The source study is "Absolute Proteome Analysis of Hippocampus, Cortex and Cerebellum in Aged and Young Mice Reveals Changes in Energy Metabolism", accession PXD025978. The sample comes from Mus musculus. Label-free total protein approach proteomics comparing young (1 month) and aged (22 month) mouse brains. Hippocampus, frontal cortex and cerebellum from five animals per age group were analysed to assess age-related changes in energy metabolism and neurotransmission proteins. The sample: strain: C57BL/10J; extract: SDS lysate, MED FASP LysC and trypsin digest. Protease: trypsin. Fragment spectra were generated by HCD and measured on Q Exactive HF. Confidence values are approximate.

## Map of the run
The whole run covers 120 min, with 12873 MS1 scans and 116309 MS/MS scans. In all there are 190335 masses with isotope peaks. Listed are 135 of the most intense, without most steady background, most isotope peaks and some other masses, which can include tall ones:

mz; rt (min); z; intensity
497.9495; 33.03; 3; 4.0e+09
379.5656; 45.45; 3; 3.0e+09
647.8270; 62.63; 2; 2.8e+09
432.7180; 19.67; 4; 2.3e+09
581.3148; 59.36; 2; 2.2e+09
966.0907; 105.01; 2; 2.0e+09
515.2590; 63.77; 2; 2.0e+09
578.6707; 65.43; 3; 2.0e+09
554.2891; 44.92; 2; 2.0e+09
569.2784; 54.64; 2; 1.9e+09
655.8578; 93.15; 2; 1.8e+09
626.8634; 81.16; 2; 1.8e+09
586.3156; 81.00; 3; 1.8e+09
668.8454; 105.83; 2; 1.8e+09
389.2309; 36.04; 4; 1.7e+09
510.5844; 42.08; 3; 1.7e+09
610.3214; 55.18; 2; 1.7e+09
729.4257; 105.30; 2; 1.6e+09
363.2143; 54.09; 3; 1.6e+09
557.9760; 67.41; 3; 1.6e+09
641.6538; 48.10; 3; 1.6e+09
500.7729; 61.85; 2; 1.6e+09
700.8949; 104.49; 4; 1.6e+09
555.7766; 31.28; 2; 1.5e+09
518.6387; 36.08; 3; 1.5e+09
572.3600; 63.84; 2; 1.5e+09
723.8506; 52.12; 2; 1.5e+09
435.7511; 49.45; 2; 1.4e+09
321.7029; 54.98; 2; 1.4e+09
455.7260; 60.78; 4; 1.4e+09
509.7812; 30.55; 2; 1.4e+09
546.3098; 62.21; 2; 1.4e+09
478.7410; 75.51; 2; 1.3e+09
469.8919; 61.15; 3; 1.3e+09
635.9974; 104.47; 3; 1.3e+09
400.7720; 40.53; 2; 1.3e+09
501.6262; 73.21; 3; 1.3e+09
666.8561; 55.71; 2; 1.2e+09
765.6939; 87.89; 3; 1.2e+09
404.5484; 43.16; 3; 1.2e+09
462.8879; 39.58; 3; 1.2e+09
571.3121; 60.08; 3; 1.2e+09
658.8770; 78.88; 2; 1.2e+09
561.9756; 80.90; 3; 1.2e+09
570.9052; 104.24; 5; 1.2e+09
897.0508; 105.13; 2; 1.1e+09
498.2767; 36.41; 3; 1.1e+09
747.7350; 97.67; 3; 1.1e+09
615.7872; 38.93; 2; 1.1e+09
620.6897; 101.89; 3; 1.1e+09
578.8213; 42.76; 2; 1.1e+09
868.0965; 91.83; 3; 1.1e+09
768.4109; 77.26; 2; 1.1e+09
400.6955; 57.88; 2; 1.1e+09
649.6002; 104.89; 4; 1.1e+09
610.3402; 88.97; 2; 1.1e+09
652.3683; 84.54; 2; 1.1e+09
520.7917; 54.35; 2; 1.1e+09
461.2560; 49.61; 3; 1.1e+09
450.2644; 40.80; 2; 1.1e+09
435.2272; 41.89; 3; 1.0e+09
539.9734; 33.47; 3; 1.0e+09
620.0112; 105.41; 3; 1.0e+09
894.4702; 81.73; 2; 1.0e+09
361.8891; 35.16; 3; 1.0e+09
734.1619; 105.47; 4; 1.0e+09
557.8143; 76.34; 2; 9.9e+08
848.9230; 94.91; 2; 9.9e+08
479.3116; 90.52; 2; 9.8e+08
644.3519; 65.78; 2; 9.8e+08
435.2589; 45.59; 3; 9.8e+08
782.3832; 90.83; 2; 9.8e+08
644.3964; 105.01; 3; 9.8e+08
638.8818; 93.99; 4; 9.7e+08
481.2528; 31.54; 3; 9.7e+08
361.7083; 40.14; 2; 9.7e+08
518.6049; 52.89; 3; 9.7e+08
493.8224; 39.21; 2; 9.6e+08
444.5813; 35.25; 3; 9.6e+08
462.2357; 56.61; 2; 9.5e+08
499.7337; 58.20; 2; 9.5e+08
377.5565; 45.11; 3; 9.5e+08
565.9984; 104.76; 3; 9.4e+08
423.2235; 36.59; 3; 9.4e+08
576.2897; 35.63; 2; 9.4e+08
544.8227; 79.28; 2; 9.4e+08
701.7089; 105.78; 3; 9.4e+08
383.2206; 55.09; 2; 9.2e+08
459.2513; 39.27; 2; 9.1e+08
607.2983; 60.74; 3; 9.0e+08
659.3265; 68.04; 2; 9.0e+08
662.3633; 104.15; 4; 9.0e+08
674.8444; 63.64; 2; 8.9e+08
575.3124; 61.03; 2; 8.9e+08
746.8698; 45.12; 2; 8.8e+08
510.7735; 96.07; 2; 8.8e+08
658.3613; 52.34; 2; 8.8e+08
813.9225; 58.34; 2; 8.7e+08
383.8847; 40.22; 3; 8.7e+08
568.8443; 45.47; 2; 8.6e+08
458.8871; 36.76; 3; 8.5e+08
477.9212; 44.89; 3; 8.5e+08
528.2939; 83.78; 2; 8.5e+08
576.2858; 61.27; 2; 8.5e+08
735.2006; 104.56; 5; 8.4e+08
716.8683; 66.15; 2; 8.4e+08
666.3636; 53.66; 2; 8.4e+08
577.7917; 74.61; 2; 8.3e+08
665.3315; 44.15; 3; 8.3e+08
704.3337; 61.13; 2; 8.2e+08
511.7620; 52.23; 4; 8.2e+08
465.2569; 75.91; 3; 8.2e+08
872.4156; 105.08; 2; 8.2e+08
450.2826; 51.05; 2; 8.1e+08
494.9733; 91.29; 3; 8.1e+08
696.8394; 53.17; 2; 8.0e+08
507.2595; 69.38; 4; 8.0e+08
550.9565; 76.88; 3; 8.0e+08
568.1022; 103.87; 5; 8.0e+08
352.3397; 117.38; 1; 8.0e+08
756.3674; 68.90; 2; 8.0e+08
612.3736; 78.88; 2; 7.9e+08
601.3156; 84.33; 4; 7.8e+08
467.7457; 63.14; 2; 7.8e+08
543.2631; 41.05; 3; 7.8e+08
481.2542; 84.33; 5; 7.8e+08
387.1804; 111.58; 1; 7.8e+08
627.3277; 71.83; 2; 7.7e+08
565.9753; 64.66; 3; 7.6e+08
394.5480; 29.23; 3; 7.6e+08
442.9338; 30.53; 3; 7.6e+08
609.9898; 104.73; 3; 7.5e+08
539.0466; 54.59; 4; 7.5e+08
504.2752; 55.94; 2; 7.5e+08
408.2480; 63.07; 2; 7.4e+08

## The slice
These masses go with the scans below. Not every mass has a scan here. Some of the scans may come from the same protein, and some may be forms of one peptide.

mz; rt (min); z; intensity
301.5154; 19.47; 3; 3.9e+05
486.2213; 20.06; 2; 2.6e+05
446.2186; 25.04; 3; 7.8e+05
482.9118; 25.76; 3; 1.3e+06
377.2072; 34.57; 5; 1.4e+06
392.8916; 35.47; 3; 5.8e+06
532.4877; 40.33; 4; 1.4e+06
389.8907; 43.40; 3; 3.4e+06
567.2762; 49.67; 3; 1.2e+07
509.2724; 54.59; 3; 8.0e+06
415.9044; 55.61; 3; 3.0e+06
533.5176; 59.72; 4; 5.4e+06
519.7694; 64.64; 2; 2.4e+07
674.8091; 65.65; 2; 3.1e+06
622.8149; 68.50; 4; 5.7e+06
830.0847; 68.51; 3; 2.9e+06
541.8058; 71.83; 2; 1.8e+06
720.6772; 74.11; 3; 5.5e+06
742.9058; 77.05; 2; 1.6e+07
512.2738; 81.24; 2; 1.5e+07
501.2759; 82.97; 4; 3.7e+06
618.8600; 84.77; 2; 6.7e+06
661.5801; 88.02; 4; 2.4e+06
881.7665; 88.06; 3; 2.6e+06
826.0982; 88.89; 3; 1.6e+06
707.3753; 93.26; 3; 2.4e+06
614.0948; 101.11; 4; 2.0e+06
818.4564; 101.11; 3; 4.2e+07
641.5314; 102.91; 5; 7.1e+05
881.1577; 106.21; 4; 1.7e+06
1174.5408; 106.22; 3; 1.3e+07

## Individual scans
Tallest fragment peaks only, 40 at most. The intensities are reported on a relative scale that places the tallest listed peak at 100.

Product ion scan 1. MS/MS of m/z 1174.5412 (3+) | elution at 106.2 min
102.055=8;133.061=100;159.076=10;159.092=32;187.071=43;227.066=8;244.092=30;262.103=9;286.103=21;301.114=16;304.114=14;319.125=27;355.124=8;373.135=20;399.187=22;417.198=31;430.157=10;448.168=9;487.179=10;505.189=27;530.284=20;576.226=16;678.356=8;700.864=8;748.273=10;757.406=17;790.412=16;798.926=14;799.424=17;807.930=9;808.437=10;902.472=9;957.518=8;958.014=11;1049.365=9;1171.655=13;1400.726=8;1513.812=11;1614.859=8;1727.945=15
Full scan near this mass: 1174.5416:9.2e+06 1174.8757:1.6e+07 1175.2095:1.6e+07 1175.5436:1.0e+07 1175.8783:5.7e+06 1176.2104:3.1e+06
Peptide call: DSTLIMQLLRDNLTLWTSENQGDEGDAGEGEN
Conf.: 99%
Close rivals: none
Fragment annotation: 102.055 Imm-E, 133.061 y(1), 159.076 int. EG-CO, 159.092 Imm-W, 187.071 int. EG, 244.092 y(2)-H2O, 262.103 y(2), 286.103 b(3)-H2O, 301.114 y(3)-H2O, 304.114 b(3), 319.125 y(3), 373.135 int. EGDA, 399.187 b(4)-H2O, 417.198 b(4), 430.157 y(4)-H2O, 448.168 y(4), 487.179 y(5)-H2O, 505.189 y(5), 530.284 b(5), 576.226 y(6), 700.864 b(12)^2, 748.273 y(8), 757.406 b(13)^2, 798.926 b(14)-H2O^2, 799.424 b(14)-NH3^2, 807.930 b(14)^2, 808.437 b(14)^2+i, 902.472 b(8), 957.518 b(16)^2, 958.014 b(16)^2+i, 1049.365 y(11), 1171.655 b(10), 1400.726 b(12), 1513.812 b(13), 1614.859 b(14), 1727.945 b(15)

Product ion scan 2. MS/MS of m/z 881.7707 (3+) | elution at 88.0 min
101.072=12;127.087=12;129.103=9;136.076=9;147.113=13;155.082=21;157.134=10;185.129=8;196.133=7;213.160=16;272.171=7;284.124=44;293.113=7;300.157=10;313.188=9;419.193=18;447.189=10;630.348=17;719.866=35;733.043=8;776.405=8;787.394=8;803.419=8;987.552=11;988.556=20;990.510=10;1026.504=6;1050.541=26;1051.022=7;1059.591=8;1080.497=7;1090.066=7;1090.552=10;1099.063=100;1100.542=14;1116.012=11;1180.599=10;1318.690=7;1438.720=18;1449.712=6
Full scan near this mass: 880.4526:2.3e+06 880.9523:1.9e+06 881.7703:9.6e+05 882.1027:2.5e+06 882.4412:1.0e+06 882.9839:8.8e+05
Peptide call: GPEYPSSSTSHRLDALDQLLEEAK
Conf.: 60%
Close rivals: none of these (prob. 40%)
Fragment annotation: 101.072 Imm-Q, 127.087 a(2), 129.103 y(1)-H2O, 136.076 Imm-Y, 147.113 y(1), 155.082 b(2), 157.134 int. AL-CO, 185.129 int. AL, 284.124 b(3), 293.113 int. EY, 300.157 int. LDA, 419.193 a(4), 447.189 b(4), 787.394 y(21)^3, 1050.541 y(19)^2, 1090.066 y(20)-H2O^2, 1090.552 y(20)-NH3^2, 1099.063 y(20)^2, 1180.599 y(21)^2

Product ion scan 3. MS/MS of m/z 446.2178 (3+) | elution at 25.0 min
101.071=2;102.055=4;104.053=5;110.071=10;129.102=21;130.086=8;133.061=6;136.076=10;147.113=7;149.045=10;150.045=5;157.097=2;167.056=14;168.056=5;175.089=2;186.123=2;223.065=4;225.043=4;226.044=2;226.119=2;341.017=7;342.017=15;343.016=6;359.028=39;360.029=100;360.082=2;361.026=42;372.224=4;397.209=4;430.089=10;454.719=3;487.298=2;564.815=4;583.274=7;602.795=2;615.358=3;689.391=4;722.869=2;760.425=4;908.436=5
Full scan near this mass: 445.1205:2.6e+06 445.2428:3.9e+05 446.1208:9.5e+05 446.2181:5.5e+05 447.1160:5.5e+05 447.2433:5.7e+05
Peptide call: DQGKPEVGEYSK
Conf.: 90%
Close rivals: none
Fragment annotation: 101.071 Imm-Q, 102.055 Imm-E, 129.102 y(1)-H2O, 130.086 y(1)-NH3, 136.076 Imm-Y, 147.113 y(1), 397.209 y(3), 454.719 y(8)^2, 583.274 y(5), 602.795 y(11)-NH3^2, 908.436 y(8)

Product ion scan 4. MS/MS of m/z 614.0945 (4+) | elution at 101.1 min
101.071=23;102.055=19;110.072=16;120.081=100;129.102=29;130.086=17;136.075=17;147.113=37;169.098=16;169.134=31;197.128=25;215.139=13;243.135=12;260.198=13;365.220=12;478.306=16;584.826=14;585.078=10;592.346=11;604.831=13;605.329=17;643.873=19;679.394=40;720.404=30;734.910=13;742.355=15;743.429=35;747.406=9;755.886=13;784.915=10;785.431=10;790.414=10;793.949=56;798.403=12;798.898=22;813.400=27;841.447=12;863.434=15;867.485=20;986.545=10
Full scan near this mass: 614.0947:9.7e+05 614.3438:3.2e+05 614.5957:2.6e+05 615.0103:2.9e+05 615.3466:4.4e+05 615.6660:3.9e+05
Peptide call: VPPAINQFTQALDRQTATQLLK
Conf.: 99%
Close rivals: none
Fragment annotation: 101.071 Imm-Q, 120.081 Imm-F, 129.102 y(1)-H2O, 130.086 y(1)-NH3, 147.113 y(1), 169.098 int. PA, 169.134 a(2), 197.128 b(2), 260.198 y(2), 365.220 b(4), 478.306 b(5), 592.346 b(6), 643.873 y(11)^2, 679.394 y(12)^2, 720.404 b(7), 734.910 y(13)-NH3^2, 743.429 y(13)^2, 785.431 y(21)^3, 793.949 y(14)^2, 867.485 b(8)

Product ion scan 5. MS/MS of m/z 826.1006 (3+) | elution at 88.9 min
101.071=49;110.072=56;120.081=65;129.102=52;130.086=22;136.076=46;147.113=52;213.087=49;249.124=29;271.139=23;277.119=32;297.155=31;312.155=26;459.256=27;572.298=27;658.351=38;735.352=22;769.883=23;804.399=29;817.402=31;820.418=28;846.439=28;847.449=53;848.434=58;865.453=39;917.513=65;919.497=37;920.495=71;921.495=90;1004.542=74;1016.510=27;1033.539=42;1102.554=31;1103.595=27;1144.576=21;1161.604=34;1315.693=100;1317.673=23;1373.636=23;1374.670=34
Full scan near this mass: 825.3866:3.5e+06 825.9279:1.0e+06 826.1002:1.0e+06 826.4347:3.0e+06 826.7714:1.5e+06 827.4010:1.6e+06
Peptide call: QSLAQSHLPAQPDVSPNIFEAVK
Conf.: 90%
Close rivals: none
Fragment annotation: 101.071 a(1), 110.072 Imm-H, 120.081 Imm-F, 129.102 y(1)-H2O, 130.086 y(1)-NH3, 147.113 y(1), 213.087 int. PD, 249.124 int. FE-CO, 277.119 int. FE, 297.155 int. PAQ, 312.155 b(3)-NH3, 459.256 y(8)^2, 572.298 b(11)-H2O^2, 658.351 y(12)^2, 735.352 b(7)-NH3, 820.418 p-NH3^3, 847.449 b(8)-H2O, 848.434 b(8)-NH3, 865.453 b(8), 917.513 y(8), 1004.542 y(9), 1016.510 b(10)-NH3, 1033.539 b(10), 1103.595 y(10), 1144.576 b(11)-NH3, 1161.604 b(11), 1315.693 y(12)

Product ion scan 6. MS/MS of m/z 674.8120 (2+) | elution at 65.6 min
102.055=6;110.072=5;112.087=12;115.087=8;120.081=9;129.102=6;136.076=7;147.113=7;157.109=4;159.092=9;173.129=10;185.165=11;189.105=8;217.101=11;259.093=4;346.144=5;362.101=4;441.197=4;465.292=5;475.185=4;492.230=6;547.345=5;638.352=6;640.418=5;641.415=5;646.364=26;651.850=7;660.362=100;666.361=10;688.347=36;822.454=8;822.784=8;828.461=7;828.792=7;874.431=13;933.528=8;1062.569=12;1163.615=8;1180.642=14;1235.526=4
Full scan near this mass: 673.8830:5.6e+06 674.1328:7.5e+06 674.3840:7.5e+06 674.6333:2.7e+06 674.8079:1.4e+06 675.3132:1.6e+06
Peptide call: LCEEWPVDETK
Conf.: 99%
Close rivals: none
Fragment annotation: 102.055 Imm-E, 129.102 y(1)-H2O, 147.113 y(1), 159.092 Imm-W, 189.105 a(2), 217.101 b(2), 346.144 b(3), 362.101 int. CEE, 441.197 int. PVDE, 475.185 b(4), 492.230 y(4), 688.347 y(6), 874.431 y(7), 1235.526 y(10)

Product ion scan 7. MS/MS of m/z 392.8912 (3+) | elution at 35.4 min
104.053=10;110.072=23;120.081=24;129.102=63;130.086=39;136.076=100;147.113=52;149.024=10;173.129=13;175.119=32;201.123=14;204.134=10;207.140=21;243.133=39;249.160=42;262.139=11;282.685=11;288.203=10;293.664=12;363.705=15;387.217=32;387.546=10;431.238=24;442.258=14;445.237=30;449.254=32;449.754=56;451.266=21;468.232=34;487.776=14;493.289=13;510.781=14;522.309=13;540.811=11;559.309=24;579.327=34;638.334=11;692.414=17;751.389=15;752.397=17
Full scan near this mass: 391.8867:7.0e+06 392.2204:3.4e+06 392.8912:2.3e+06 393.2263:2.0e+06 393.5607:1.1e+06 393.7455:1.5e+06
Peptide call: RGRDLGAYLR
Conf.: 99%
Close rivals: none
Fragment annotation: 136.076 Imm-Y, 175.119 y(1), 243.133 b(4)^2, 288.203 y(2), 363.705 b(7)^2, 387.217 p-NH3^3, 445.237 b(8)^2, 451.266 y(3), 468.232 b(4)-NH3, 510.781 y(9)^2, 522.309 y(4), 579.327 y(5), 638.334 b(6)-NH3, 692.414 y(6)

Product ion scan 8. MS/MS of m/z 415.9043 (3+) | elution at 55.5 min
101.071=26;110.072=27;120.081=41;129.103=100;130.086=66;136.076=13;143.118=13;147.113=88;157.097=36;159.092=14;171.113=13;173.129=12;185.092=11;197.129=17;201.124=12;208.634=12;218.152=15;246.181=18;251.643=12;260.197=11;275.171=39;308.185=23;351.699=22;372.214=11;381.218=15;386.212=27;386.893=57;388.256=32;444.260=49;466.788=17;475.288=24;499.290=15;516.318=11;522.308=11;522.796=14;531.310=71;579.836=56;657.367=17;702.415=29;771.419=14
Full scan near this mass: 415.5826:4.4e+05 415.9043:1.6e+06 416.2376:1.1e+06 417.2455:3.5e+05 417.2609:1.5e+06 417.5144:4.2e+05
Peptide call: SPERFLQLGAK
Conf.: 99%
Close rivals: none
Fragment annotation: 101.071 Imm-Q, 120.081 Imm-F, 129.103 y(1)-H2O, 130.086 y(1)-NH3, 143.118 int. LG-CO, 147.113 y(1), 157.097 a(2), 171.113 int. LG, 185.092 b(2), 201.124 y(2)-NH3, 218.152 y(2), 275.171 y(3), 386.893 y(10)^3, 388.256 y(4), 466.788 y(8)^2, 499.290 y(5)-NH3, 516.318 y(5), 522.308 y(9)-H2O^2, 522.796 y(9)-NH3^2, 531.310 y(9)^2, 579.836 y(10)^2, 771.419 int. PERFLQ
Apparently also in the isolation window: SRSIVGGLLQSK, charge 3, m/z 415.58; its peaks: 444.260 b(4), 475.288 y(4), 657.367 b(7), 702.415 y(7)

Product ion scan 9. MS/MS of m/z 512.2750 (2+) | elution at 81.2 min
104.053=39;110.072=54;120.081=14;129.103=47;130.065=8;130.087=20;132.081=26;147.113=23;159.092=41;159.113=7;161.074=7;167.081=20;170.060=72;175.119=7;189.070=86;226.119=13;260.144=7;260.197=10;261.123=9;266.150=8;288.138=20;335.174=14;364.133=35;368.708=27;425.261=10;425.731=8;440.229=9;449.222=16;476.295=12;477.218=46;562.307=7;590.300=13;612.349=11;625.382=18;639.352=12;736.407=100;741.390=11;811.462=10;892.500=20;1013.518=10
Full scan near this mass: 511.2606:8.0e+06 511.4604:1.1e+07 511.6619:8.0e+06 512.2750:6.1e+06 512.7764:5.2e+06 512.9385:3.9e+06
Peptide call: MGVPYCIIK
Conf.: 99%
Close rivals: none
Fragment annotation: 104.053 Imm-M, 129.103 y(1)-H2O, 130.087 y(1)-NH3, 147.113 y(1), 161.074 a(2), 189.070 b(2), 260.144 a(3), 260.197 y(2), 261.123 int. PY, 288.138 b(3), 364.133 int. PYC, 368.708 y(6)^2, 476.295 y(4), 477.218 int. PYCI, 590.300 int. PYCII, 639.352 y(5), 736.407 y(6), 892.500 y(8)

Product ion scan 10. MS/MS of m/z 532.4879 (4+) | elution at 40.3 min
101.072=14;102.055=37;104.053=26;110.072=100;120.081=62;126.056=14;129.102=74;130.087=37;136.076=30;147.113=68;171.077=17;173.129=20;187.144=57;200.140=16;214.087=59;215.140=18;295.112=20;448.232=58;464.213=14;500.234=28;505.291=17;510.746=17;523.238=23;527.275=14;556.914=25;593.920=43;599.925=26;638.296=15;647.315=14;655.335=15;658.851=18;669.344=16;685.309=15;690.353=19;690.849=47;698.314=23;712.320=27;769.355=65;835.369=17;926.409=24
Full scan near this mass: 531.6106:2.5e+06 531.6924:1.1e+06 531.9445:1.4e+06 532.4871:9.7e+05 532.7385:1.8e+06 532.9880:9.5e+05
Peptide call: ESLENMMQRHEEEAHEK
Conf.: 90%
Close rivals: none
Fragment annotation: 101.072 Imm-Q, 102.055 a(1), 104.053 Imm-M, 110.072 Imm-H, 129.102 y(1)-H2O, 130.087 y(1)-NH3, 147.113 y(1), 556.914 y(13)^3, 599.925 y(14)^3, 638.296 y(10)-NH3^2, 712.320 y(11)^2

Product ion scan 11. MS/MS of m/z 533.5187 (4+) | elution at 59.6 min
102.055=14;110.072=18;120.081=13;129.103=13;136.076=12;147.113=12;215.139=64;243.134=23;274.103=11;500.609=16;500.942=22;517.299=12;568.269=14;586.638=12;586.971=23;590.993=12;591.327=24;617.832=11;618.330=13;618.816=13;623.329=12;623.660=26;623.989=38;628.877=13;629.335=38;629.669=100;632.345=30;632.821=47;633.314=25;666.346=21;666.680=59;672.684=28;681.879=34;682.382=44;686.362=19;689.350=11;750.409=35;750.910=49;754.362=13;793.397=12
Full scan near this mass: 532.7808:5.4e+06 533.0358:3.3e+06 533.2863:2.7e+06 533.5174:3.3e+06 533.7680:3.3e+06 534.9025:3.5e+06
Peptide call: YPRPRDTSFSGLSVEEYK
Conf.: 60%
Close rivals: none of these (prob. 40%)
Fragment annotation: 102.055 Imm-E, 120.081 Imm-F, 129.103 y(1)-H2O, 136.076 Imm-Y, 147.113 y(1), 568.269 y(4), 689.350 b(12)^2, 754.362 y(6)

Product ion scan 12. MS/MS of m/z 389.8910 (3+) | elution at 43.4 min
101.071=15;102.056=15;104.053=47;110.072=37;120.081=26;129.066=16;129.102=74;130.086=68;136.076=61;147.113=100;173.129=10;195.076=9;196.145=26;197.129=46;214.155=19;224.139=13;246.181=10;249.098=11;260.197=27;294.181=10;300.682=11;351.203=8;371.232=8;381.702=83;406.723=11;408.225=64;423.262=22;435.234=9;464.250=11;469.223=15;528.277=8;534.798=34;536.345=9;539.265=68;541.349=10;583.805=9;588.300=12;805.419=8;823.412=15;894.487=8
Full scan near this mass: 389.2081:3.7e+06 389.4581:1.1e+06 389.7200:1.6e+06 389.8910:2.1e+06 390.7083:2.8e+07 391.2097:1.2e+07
Peptide call: VTRIAYSMVK
Conf.: 99%
Close rivals: none
Fragment annotation: 104.053 Imm-M, 129.102 y(1)-H2O, 130.086 y(1)-NH3, 136.076 Imm-Y, 147.113 y(1), 173.129 a(2), 246.181 y(2), 464.250 y(4), 534.798 y(9)^2, 541.349 b(5)

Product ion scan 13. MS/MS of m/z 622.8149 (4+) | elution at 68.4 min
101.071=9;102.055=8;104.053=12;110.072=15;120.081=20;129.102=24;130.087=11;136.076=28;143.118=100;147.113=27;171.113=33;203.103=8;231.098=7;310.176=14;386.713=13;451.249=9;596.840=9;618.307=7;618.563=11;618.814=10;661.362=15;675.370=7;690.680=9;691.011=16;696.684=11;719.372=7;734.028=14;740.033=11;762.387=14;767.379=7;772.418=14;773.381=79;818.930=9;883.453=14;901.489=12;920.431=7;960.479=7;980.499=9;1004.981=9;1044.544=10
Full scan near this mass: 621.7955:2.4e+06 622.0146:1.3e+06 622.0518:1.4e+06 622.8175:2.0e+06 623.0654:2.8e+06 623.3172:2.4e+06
Peptide call: AVTEQGHELSN(deam)EERNLLSVAYK
Conf.: 95%
Close rivals: none
Fragment annotation: 101.071 Imm-Q, 102.055 Imm-E, 110.072 Imm-H, 129.102 y(1)-H2O, 130.087 y(1)-NH3, 136.076 Imm-Y, 143.118 a(2), 147.113 y(1), 171.113 b(2), 203.103 int. TE-CO, 231.098 int. TE, 310.176 y(2), 596.840 y(10)^2, 618.307 p-H2O^4, 618.563 p-NH3^4, 618.814 p-NH3^4+i, 661.362 y(11)^2, 696.684 y(18)^3, 762.387 y(13)^2, 773.381 y(20)^3, 818.930 y(14)^2, 883.453 y(15)^2, 980.499 y(17)^2, 1004.981 b(18)^2

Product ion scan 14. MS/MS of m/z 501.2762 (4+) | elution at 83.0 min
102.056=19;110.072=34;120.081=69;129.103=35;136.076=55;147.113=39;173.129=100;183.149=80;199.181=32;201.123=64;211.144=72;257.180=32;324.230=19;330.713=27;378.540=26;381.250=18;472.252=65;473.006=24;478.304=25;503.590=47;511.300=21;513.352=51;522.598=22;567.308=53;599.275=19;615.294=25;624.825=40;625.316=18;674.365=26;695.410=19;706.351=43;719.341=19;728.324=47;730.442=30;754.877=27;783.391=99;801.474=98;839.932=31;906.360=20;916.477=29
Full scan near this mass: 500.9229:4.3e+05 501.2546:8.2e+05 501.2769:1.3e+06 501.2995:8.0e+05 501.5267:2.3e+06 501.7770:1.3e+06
Peptide call: LPLLGPYDSRDDFPLRK
Conf.: 99%
Close rivals: none
Fragment annotation: 120.081 Imm-F, 129.103 y(1)-H2O, 136.076 Imm-Y, 147.113 y(1), 183.149 a(2), 211.144 b(2), 257.180 y(4)^2, 324.230 b(3), 330.713 y(5)^2, 378.540 y(9)^3, 381.250 int. PLLG, 473.006 y(16)^4, 478.304 int. PLLGP, 503.590 y(12)^3, 513.352 y(4), 522.598 y(13)^3, 567.308 y(9)^2, 624.825 y(10)^2, 706.351 y(11)^2, 754.877 y(12)^2, 783.391 y(13)^2, 839.932 y(14)^2

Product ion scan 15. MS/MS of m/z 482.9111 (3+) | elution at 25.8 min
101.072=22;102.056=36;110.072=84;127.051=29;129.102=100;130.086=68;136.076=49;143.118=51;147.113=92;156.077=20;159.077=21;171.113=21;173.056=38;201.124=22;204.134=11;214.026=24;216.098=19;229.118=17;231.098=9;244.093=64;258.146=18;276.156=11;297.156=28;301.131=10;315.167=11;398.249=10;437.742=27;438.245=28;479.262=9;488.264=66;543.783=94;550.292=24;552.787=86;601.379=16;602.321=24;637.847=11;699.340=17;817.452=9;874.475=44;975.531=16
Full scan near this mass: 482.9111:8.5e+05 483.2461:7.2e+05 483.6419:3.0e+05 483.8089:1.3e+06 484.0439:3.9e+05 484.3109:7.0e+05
Peptide call: GDAVETGSEVRAAGK
Conf.: 99%
Close rivals: none
Fragment annotation: 102.056 Imm-E, 129.102 y(1)-H2O, 130.086 y(1)-NH3, 143.118 int. AV-CO, 147.113 y(1), 159.077 int. TG, 171.113 int. AV, 173.056 b(2), 201.124 int. VE-CO, 204.134 y(2), 216.098 a(3), 229.118 int. VE, 231.098 int. ET, 244.093 b(3), 258.146 y(3)-NH3, 398.249 int. VRAA, 437.742 y(9)^2, 438.245 y(9)^2+i, 479.262 y(10)-H2O^2, 488.264 y(10)^2, 543.783 y(11)-H2O^2, 552.787 y(11)^2, 601.379 y(6), 602.321 y(12)^2, 817.452 y(8), 874.475 y(9), 975.531 y(10)

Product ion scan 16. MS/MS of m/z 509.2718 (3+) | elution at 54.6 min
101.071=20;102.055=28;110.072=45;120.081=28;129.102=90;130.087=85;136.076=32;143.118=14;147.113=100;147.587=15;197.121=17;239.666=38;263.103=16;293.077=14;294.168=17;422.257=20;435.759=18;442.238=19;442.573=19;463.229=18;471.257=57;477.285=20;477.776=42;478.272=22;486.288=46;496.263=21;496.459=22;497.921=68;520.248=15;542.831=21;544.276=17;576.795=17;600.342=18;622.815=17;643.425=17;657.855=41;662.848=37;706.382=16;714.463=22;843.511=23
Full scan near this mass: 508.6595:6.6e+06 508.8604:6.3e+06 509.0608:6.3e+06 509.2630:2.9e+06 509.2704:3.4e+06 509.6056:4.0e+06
Peptide call: NPDDLQEANRLIK
Conf.: 99%
Close rivals: none
Fragment annotation: 101.071 Imm-Q, 102.055 Imm-E, 129.102 y(1)-H2O, 130.087 y(1)-NH3, 147.113 y(1), 422.257 y(7)^2, 471.257 y(12)^3, 477.285 y(8)-H2O^2, 477.776 y(8)-NH3^2, 486.288 y(8)^2, 542.831 y(9)^2, 600.342 y(10)^2, 643.425 y(5), 657.855 y(11)^2, 706.382 y(12)^2, 714.463 y(6), 843.511 y(7)

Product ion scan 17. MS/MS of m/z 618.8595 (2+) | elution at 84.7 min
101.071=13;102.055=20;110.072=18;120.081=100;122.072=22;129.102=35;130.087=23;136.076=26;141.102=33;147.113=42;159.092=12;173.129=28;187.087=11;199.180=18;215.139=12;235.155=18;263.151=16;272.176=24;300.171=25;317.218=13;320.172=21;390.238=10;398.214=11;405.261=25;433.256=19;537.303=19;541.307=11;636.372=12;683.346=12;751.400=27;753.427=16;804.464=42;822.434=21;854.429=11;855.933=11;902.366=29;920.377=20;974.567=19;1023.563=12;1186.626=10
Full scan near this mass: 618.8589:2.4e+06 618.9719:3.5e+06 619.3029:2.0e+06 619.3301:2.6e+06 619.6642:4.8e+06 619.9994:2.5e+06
Peptide call: IICPIGVPEAPK
Conf.: 60%
Close rivals: LLEQRHAELK (prob. 5%); none of these (prob. 35%)
The fragments do not clearly separate these candidates.
Fragment annotation (first sequence): 102.055 Imm-E, 129.102 y(1)-H2O, 130.087 y(1)-NH3, 147.113 y(1), 199.180 a(2), 541.307 y(5)

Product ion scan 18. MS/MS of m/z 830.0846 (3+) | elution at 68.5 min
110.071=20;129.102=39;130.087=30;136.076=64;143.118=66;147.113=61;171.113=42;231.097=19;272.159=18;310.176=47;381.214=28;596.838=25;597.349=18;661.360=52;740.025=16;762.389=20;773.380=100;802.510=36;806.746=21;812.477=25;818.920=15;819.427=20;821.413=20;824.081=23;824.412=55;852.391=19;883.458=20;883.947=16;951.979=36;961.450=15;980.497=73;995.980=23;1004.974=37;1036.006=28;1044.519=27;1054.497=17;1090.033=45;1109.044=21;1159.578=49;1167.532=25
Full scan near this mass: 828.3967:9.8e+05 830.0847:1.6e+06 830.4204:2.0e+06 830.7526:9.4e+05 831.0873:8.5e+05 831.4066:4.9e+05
Same neutral mass as scan 13, at another charge and at about the same time. Recurring here: scan 13's y(2), y(10)^2, y(11)^2, y(13)^2, y(14)^2, y(15)^2, y(17)^2 and y(20)^3.
Peptide call: AVTEQGHELSN(deam)EERNLLSVAYK
Conf.: 98%
Close rivals: none
Fragment annotation: 110.071 Imm-H, 129.102 y(1)-H2O, 130.087 y(1)-NH3, 136.076 Imm-Y, 143.118 a(2), 147.113 y(1), 171.113 b(2), 231.097 int. TE, 272.159 b(3), 310.176 y(2), 381.214 y(3), 596.838 y(10)^2, 661.360 y(11)^2, 762.389 y(13)^2, 773.380 y(20)^3, 818.920 y(14)^2, 819.427 y(14)^2+i, 824.081 p-H2O^3, 824.412 p-NH3^3, 852.391 b(8), 883.458 y(15)^2, 951.979 y(16)^2, 961.450 b(17)^2, 980.497 y(17)^2, 995.980 b(18)-H2O^2, 1004.974 b(18)^2, 1036.006 y(18)-NH3^2, 1044.519 y(18)^2, 1090.033 b(20)^2, 1109.044 y(19)^2, 1159.578 y(20)^2, 1167.532 b(11)

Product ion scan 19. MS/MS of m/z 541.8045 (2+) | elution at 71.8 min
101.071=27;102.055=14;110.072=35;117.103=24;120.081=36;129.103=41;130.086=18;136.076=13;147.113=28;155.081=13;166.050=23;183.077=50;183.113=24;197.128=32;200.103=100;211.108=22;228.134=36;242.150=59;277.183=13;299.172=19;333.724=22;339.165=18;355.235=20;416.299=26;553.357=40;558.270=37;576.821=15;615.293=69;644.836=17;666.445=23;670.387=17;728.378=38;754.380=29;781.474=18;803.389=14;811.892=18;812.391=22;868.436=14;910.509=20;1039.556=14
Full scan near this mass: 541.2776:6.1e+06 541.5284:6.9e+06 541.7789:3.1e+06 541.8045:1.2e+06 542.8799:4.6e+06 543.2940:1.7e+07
Peptide call: GALLLGPPGCGK
Conf.: 90%
Close rivals: none
Fragment annotation: 101.071 a(2), 129.103 y(1)-H2O, 130.086 y(1)-NH3, 147.113 y(1), 242.150 b(3), 355.235 b(4), 558.270 y(6), 615.293 y(7), 728.378 y(8)

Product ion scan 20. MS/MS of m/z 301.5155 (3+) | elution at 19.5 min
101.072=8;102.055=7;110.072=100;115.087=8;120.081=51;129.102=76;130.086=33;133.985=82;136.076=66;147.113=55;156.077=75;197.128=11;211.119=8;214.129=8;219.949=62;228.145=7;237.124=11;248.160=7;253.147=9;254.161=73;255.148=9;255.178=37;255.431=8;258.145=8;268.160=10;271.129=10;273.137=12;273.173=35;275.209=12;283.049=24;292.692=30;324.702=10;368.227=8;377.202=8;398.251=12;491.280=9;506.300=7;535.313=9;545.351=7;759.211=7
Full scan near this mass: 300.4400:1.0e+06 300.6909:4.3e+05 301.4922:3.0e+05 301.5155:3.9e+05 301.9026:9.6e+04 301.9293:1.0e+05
Peptide call: ARLGHLVH
Conf.: 99%
Close rivals: none
Fragment annotation: 110.072 Imm-H, 156.077 y(1), 211.119 b(2)-NH3, 228.145 b(2), 253.147 y(4)^2, 255.148 y(2), 268.160 b(5)^2, 324.702 b(6)^2, 368.227 y(3), 398.251 b(4), 535.313 b(5)

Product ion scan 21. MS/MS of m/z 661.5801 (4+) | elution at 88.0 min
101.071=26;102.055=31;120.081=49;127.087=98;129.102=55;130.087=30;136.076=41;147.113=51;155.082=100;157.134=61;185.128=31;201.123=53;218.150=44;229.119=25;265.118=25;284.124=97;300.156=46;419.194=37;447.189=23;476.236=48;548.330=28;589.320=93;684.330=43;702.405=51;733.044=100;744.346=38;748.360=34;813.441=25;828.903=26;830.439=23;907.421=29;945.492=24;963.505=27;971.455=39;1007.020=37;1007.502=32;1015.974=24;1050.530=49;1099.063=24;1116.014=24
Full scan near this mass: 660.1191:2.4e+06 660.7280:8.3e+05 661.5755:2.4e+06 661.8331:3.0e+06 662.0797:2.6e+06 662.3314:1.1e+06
Peptide call: GPEYPSSSTSHRLDALDQLLEEAK
Conf.: 99%
Close rivals: none
Fragment annotation: 101.071 Imm-Q, 102.055 Imm-E, 127.087 a(2), 129.102 y(1)-H2O, 130.087 y(1)-NH3, 136.076 Imm-Y, 147.113 y(1), 155.082 b(2), 157.134 int. AL-CO, 185.128 int. AL, 201.123 y(2)-NH3, 218.150 y(2), 229.119 int. LD, 284.124 b(3), 300.156 int. LDA, 419.194 a(4), 447.189 b(4), 476.236 y(4), 589.320 y(5), 702.405 y(6), 733.044 y(20)^3, 813.441 y(7)-NH3, 907.421 b(17)^2, 945.492 y(8), 963.505 y(17)^2, 971.455 b(18)^2, 1007.020 y(18)^2, 1050.530 y(19)^2, 1099.063 y(20)^2

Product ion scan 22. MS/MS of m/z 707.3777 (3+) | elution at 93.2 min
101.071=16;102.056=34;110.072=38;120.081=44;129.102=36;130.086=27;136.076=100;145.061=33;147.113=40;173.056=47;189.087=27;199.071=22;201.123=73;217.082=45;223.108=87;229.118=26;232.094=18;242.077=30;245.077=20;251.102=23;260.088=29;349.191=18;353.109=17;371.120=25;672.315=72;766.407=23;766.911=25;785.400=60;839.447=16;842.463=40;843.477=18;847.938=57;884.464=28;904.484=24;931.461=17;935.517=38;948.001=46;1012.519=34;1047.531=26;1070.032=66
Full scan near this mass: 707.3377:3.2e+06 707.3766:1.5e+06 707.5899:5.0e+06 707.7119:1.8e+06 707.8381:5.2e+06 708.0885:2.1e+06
Peptide call: SYGFNAARLANLPEEVIQK
Conf.: 60%
Close rivals: none of these (prob. 40%)
Fragment annotation: 101.071 Imm-Q, 102.056 Imm-E, 120.081 Imm-F, 129.102 y(1)-H2O, 130.086 y(1)-NH3, 136.076 Imm-Y, 147.113 y(1), 223.108 a(2), 251.102 b(2), 842.463 y(7), 935.517 y(17)^2

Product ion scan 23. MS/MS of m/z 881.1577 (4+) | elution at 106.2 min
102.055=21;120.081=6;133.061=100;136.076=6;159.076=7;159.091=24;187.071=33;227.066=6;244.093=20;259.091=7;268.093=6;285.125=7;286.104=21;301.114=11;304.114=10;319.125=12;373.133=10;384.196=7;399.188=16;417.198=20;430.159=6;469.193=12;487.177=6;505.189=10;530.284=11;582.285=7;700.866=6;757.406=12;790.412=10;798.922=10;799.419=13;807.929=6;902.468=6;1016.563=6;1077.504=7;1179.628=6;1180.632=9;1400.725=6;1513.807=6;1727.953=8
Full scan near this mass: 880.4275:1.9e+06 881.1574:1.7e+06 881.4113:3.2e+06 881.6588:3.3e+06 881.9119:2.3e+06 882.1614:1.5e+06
Same neutral mass as scan 1, at another charge and at about the same time. The peaks in common include scan 1's b(12)^2, b(13), b(13)^2, b(14)^2, b(15), y(1), y(3) and y(5).
Peptide call: DSTLIMQLLRDNLTLWTSENQGDEGDAGEGEN
Conf.: 90%
Close rivals: none
Fragment annotation: 102.055 Imm-E, 133.061 y(1), 159.076 int. EG-CO, 159.091 Imm-W, 187.071 int. EG, 244.093 y(2)-H2O, 286.104 b(3)-H2O, 301.114 y(3)-H2O, 304.114 b(3), 319.125 y(3), 373.133 int. EGDA, 399.188 b(4)-H2O, 417.198 b(4), 430.159 y(4)-H2O, 487.177 y(5)-H2O, 505.189 y(5), 530.284 b(5), 700.866 b(12)^2, 757.406 b(13)^2, 798.922 b(14)-H2O^2, 799.419 b(14)-NH3^2, 807.929 b(14)^2, 902.468 b(8), 1400.725 b(12), 1513.807 b(13), 1727.953 b(15)

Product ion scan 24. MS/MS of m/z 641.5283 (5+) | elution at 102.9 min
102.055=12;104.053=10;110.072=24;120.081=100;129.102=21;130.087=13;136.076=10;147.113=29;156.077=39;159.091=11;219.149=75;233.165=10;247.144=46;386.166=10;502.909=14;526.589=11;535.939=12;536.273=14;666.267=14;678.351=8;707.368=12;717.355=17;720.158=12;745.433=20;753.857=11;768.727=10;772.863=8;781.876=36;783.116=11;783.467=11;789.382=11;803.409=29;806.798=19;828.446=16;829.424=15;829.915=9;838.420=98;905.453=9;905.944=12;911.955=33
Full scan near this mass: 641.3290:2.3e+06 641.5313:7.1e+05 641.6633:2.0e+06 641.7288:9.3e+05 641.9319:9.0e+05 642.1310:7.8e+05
Peptide call: EEQRVVAFHESGHALVGWLLEHTEAVMK as its M+1 isotope
Conf.: 60%
Close rivals: none of these (prob. 40%)
Fragment annotation: 102.055 a(1), 104.053 Imm-M, 110.072 Imm-H, 120.081 Imm-F, 129.102 y(1)-H2O, 130.087 y(1)-NH3, 147.113 y(1), 159.091 Imm-W, 502.909 b(13)^3, 526.589 b(14)^3, 678.351 y(6), 707.368 y(12)^2, 753.857 b(13)^2, 789.382 b(14)^2

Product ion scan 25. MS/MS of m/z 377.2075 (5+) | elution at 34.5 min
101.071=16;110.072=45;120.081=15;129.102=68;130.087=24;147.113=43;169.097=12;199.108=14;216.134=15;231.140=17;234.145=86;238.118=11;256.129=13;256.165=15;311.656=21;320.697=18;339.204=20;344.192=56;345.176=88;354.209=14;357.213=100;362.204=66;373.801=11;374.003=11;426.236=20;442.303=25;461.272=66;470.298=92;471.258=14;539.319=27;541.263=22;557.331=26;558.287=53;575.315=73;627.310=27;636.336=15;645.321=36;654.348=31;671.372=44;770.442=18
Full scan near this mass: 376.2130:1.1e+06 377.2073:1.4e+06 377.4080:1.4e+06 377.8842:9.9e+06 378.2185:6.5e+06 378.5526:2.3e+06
Peptide call: HREAQVSAQHLEVHLK
Conf.: 60%
Close rivals: DLKLENLMLDKDGHIK (prob. 5%); none of these (prob. 35%)
The fragments do not clearly separate these candidates.
Fragment annotation (first sequence): 101.071 Imm-Q, 110.072 Imm-H, 129.102 y(1)-H2O, 130.087 y(1)-NH3, 147.113 y(1), 311.656 b(5)^2, 373.801 p-NH3^5, 374.003 p-NH3^5+i, 471.258 p^4
Apparently also in the isolation window: KLDLSNVQSK, charge 3, m/z 377.88; its peaks: 234.145 y(2), 357.213 b(3), 362.204 y(3), 461.272 y(4), 470.298 b(4), 557.331 b(5), 575.315 y(5), 671.372 b(6), 770.442 b(7)

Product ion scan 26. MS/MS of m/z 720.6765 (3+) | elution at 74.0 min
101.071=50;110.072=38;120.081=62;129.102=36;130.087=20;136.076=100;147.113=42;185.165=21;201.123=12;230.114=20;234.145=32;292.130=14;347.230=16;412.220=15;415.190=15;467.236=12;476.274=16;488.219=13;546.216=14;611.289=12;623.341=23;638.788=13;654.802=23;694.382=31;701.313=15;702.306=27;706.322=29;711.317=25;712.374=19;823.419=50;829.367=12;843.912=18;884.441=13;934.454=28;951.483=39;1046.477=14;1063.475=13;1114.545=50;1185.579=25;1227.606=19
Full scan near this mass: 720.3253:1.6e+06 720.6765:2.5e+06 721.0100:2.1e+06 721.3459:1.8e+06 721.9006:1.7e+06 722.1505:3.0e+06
Peptide call: QTTVSN(deam)SQQAYQEAFEISK
Conf.: 80%
Close rivals: none of these (prob. 20%)
Fragment annotation: 101.071 a(1), 120.081 Imm-F, 129.102 y(1)-H2O, 130.087 y(1)-NH3, 136.076 Imm-Y, 147.113 y(1), 201.123 int. TV, 230.114 b(2), 234.145 y(2), 292.130 int. YQ, 347.230 y(3), 412.220 y(7)^2, 467.236 y(8)-H2O^2, 476.274 y(4), 623.341 y(5), 694.382 y(6), 701.313 b(7)-H2O, 823.419 y(7), 829.367 b(8)-H2O, 934.454 y(8)-NH3, 951.483 y(8), 1046.477 b(10), 1114.545 y(9), 1185.579 y(10)

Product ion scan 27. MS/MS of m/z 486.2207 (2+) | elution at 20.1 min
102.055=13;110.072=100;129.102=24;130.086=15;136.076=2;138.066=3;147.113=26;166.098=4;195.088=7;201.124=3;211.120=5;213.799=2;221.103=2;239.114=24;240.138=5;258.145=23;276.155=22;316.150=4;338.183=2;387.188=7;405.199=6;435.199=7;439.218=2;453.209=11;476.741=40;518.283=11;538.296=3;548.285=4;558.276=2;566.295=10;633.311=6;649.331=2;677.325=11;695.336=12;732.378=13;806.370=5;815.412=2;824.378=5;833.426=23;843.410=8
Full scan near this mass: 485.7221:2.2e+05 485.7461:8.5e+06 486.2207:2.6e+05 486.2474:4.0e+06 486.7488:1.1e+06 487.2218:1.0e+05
Peptide call: EVSLEHEE
Conf.: 25%
Close rivals: TFWEMEK as its M+1 isotope (prob. 15%); none of these (prob. 60%)
The fragments do not clearly separate these candidates.
Fragment annotation (first sequence): 102.055 a(1), 110.072 Imm-H, 201.124 a(2), 316.150 b(3), 558.276 b(5), 677.325 b(6)-H2O, 695.336 b(6), 806.370 b(7)-H2O, 824.378 b(7)

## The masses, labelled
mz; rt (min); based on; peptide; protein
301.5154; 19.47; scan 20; ARLGHLVH; Rpl7a
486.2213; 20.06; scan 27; EVSLEHEE (only a guess); Cit, if the peptide is right
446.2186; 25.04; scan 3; DQGKPEVGEYSK; Cit
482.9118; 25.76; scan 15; GDAVETGSEVRAAGK; Akap17a
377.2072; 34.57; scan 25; HREAQVSAQHLEVHLK (uncertain); Cit, if the peptide is right
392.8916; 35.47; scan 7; RGRDLGAYLR; Uqcc2
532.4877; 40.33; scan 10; ESLENMMQRHEEEAHEK; Cit
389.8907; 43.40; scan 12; VTRIAYSMVK; Spg7
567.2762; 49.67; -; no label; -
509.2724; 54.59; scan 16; NPDDLQEANRLIK; Gga3
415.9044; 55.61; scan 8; SPERFLQLGAK; Spg7
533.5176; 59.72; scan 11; YPRPRDTSFSGLSVEEYK (uncertain); Uqcc2, if the peptide is right
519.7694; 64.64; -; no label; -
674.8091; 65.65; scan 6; LCEEWPVDETK; Uqcc2
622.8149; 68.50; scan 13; AVTEQGHELSN(deam)EERNLLSVAYK; Ywhab
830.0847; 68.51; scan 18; AVTEQGHELSN(deam)EERNLLSVAYK; Ywhab
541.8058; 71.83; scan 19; GALLLGPPGCGK; Spg7
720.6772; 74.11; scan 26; QTTVSN(deam)SQQAYQEAFEISK (uncertain); Ywhab, if the peptide is right
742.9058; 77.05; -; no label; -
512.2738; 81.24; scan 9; MGVPYCIIK; Rpl7a
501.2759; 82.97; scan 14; LPLLGPYDSRDDFPLRK; Hdac5
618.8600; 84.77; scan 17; IICPIGVPEAPK (uncertain); Bptf, if the peptide is right
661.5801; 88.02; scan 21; GPEYPSSSTSHRLDALDQLLEEAK; Gga3
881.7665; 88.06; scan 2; GPEYPSSSTSHRLDALDQLLEEAK (uncertain); Gga3, if the peptide is right
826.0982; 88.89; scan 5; QSLAQSHLPAQPDVSPNIFEAVK; Cit
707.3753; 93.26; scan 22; SYGFNAARLANLPEEVIQK (uncertain); Msh6, if the peptide is right
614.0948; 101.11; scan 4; VPPAINQFTQALDRQTATQLLK; Rpl7a
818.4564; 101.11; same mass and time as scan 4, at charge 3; VPPAINQFTQALDRQTATQLLK; Rpl7a
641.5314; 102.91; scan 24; EEQRVVAFHESGHALVGWLLEHTEAVMK as its M+1 isotope (uncertain); Spg7, if the peptide is right
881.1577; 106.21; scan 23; DSTLIMQLLRDNLTLWTSENQGDEGDAGEGEN; Ywhab
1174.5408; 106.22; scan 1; DSTLIMQLLRDNLTLWTSENQGDEGDAGEGEN; Ywhab

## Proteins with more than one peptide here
- Scans 1, 13, 18 and 23: 2 peptides of 14-3-3 protein beta/alpha (Ywhab, Q9CQV8). These scans cover residues 30-51 and 215-246 of its 246 residues. Scan 26 may belong here too.
- Scans 3, 5 and 10: 3 peptides of Citron Rho-interacting kinase (Cit, P49025). These scans cover residues 614-625, 781-797 and 1690-1712 of its 2055 residues. Scans 25 and 27 may belong here too.
- Scans 4, 9 and 20: 3 peptides of Large ribosomal subunit protein eL8 (Rpl7a, P12970). These scans cover residues 76-97, 177-185 and 188-195 of its 266 residues.
- Scans 6 and 7: 2 peptides of Ubiquinol-cytochrome c reductase complex assembly factor 2 (Uqcc2, Q9CQY6). These scans cover residues 12-32 of its 136 residues. Scan 11 may belong here too.
- Scans 8, 12 and 19: 3 peptides of Mitochondrial inner membrane m-AAA protease component paraplegin (Spg7, Q3ULF4). These scans cover residues 330-340, 344-355 and 654-663 of its 781 residues. Scan 24 may belong here too.
- Scans 16 and 21: 2 peptides of ADP-ribosylation factor-binding protein GGA3 (Gga3, Q8BMI3). These scans cover residues 186-198 and 496-519 of its 718 residues. Scan 2 may belong here too.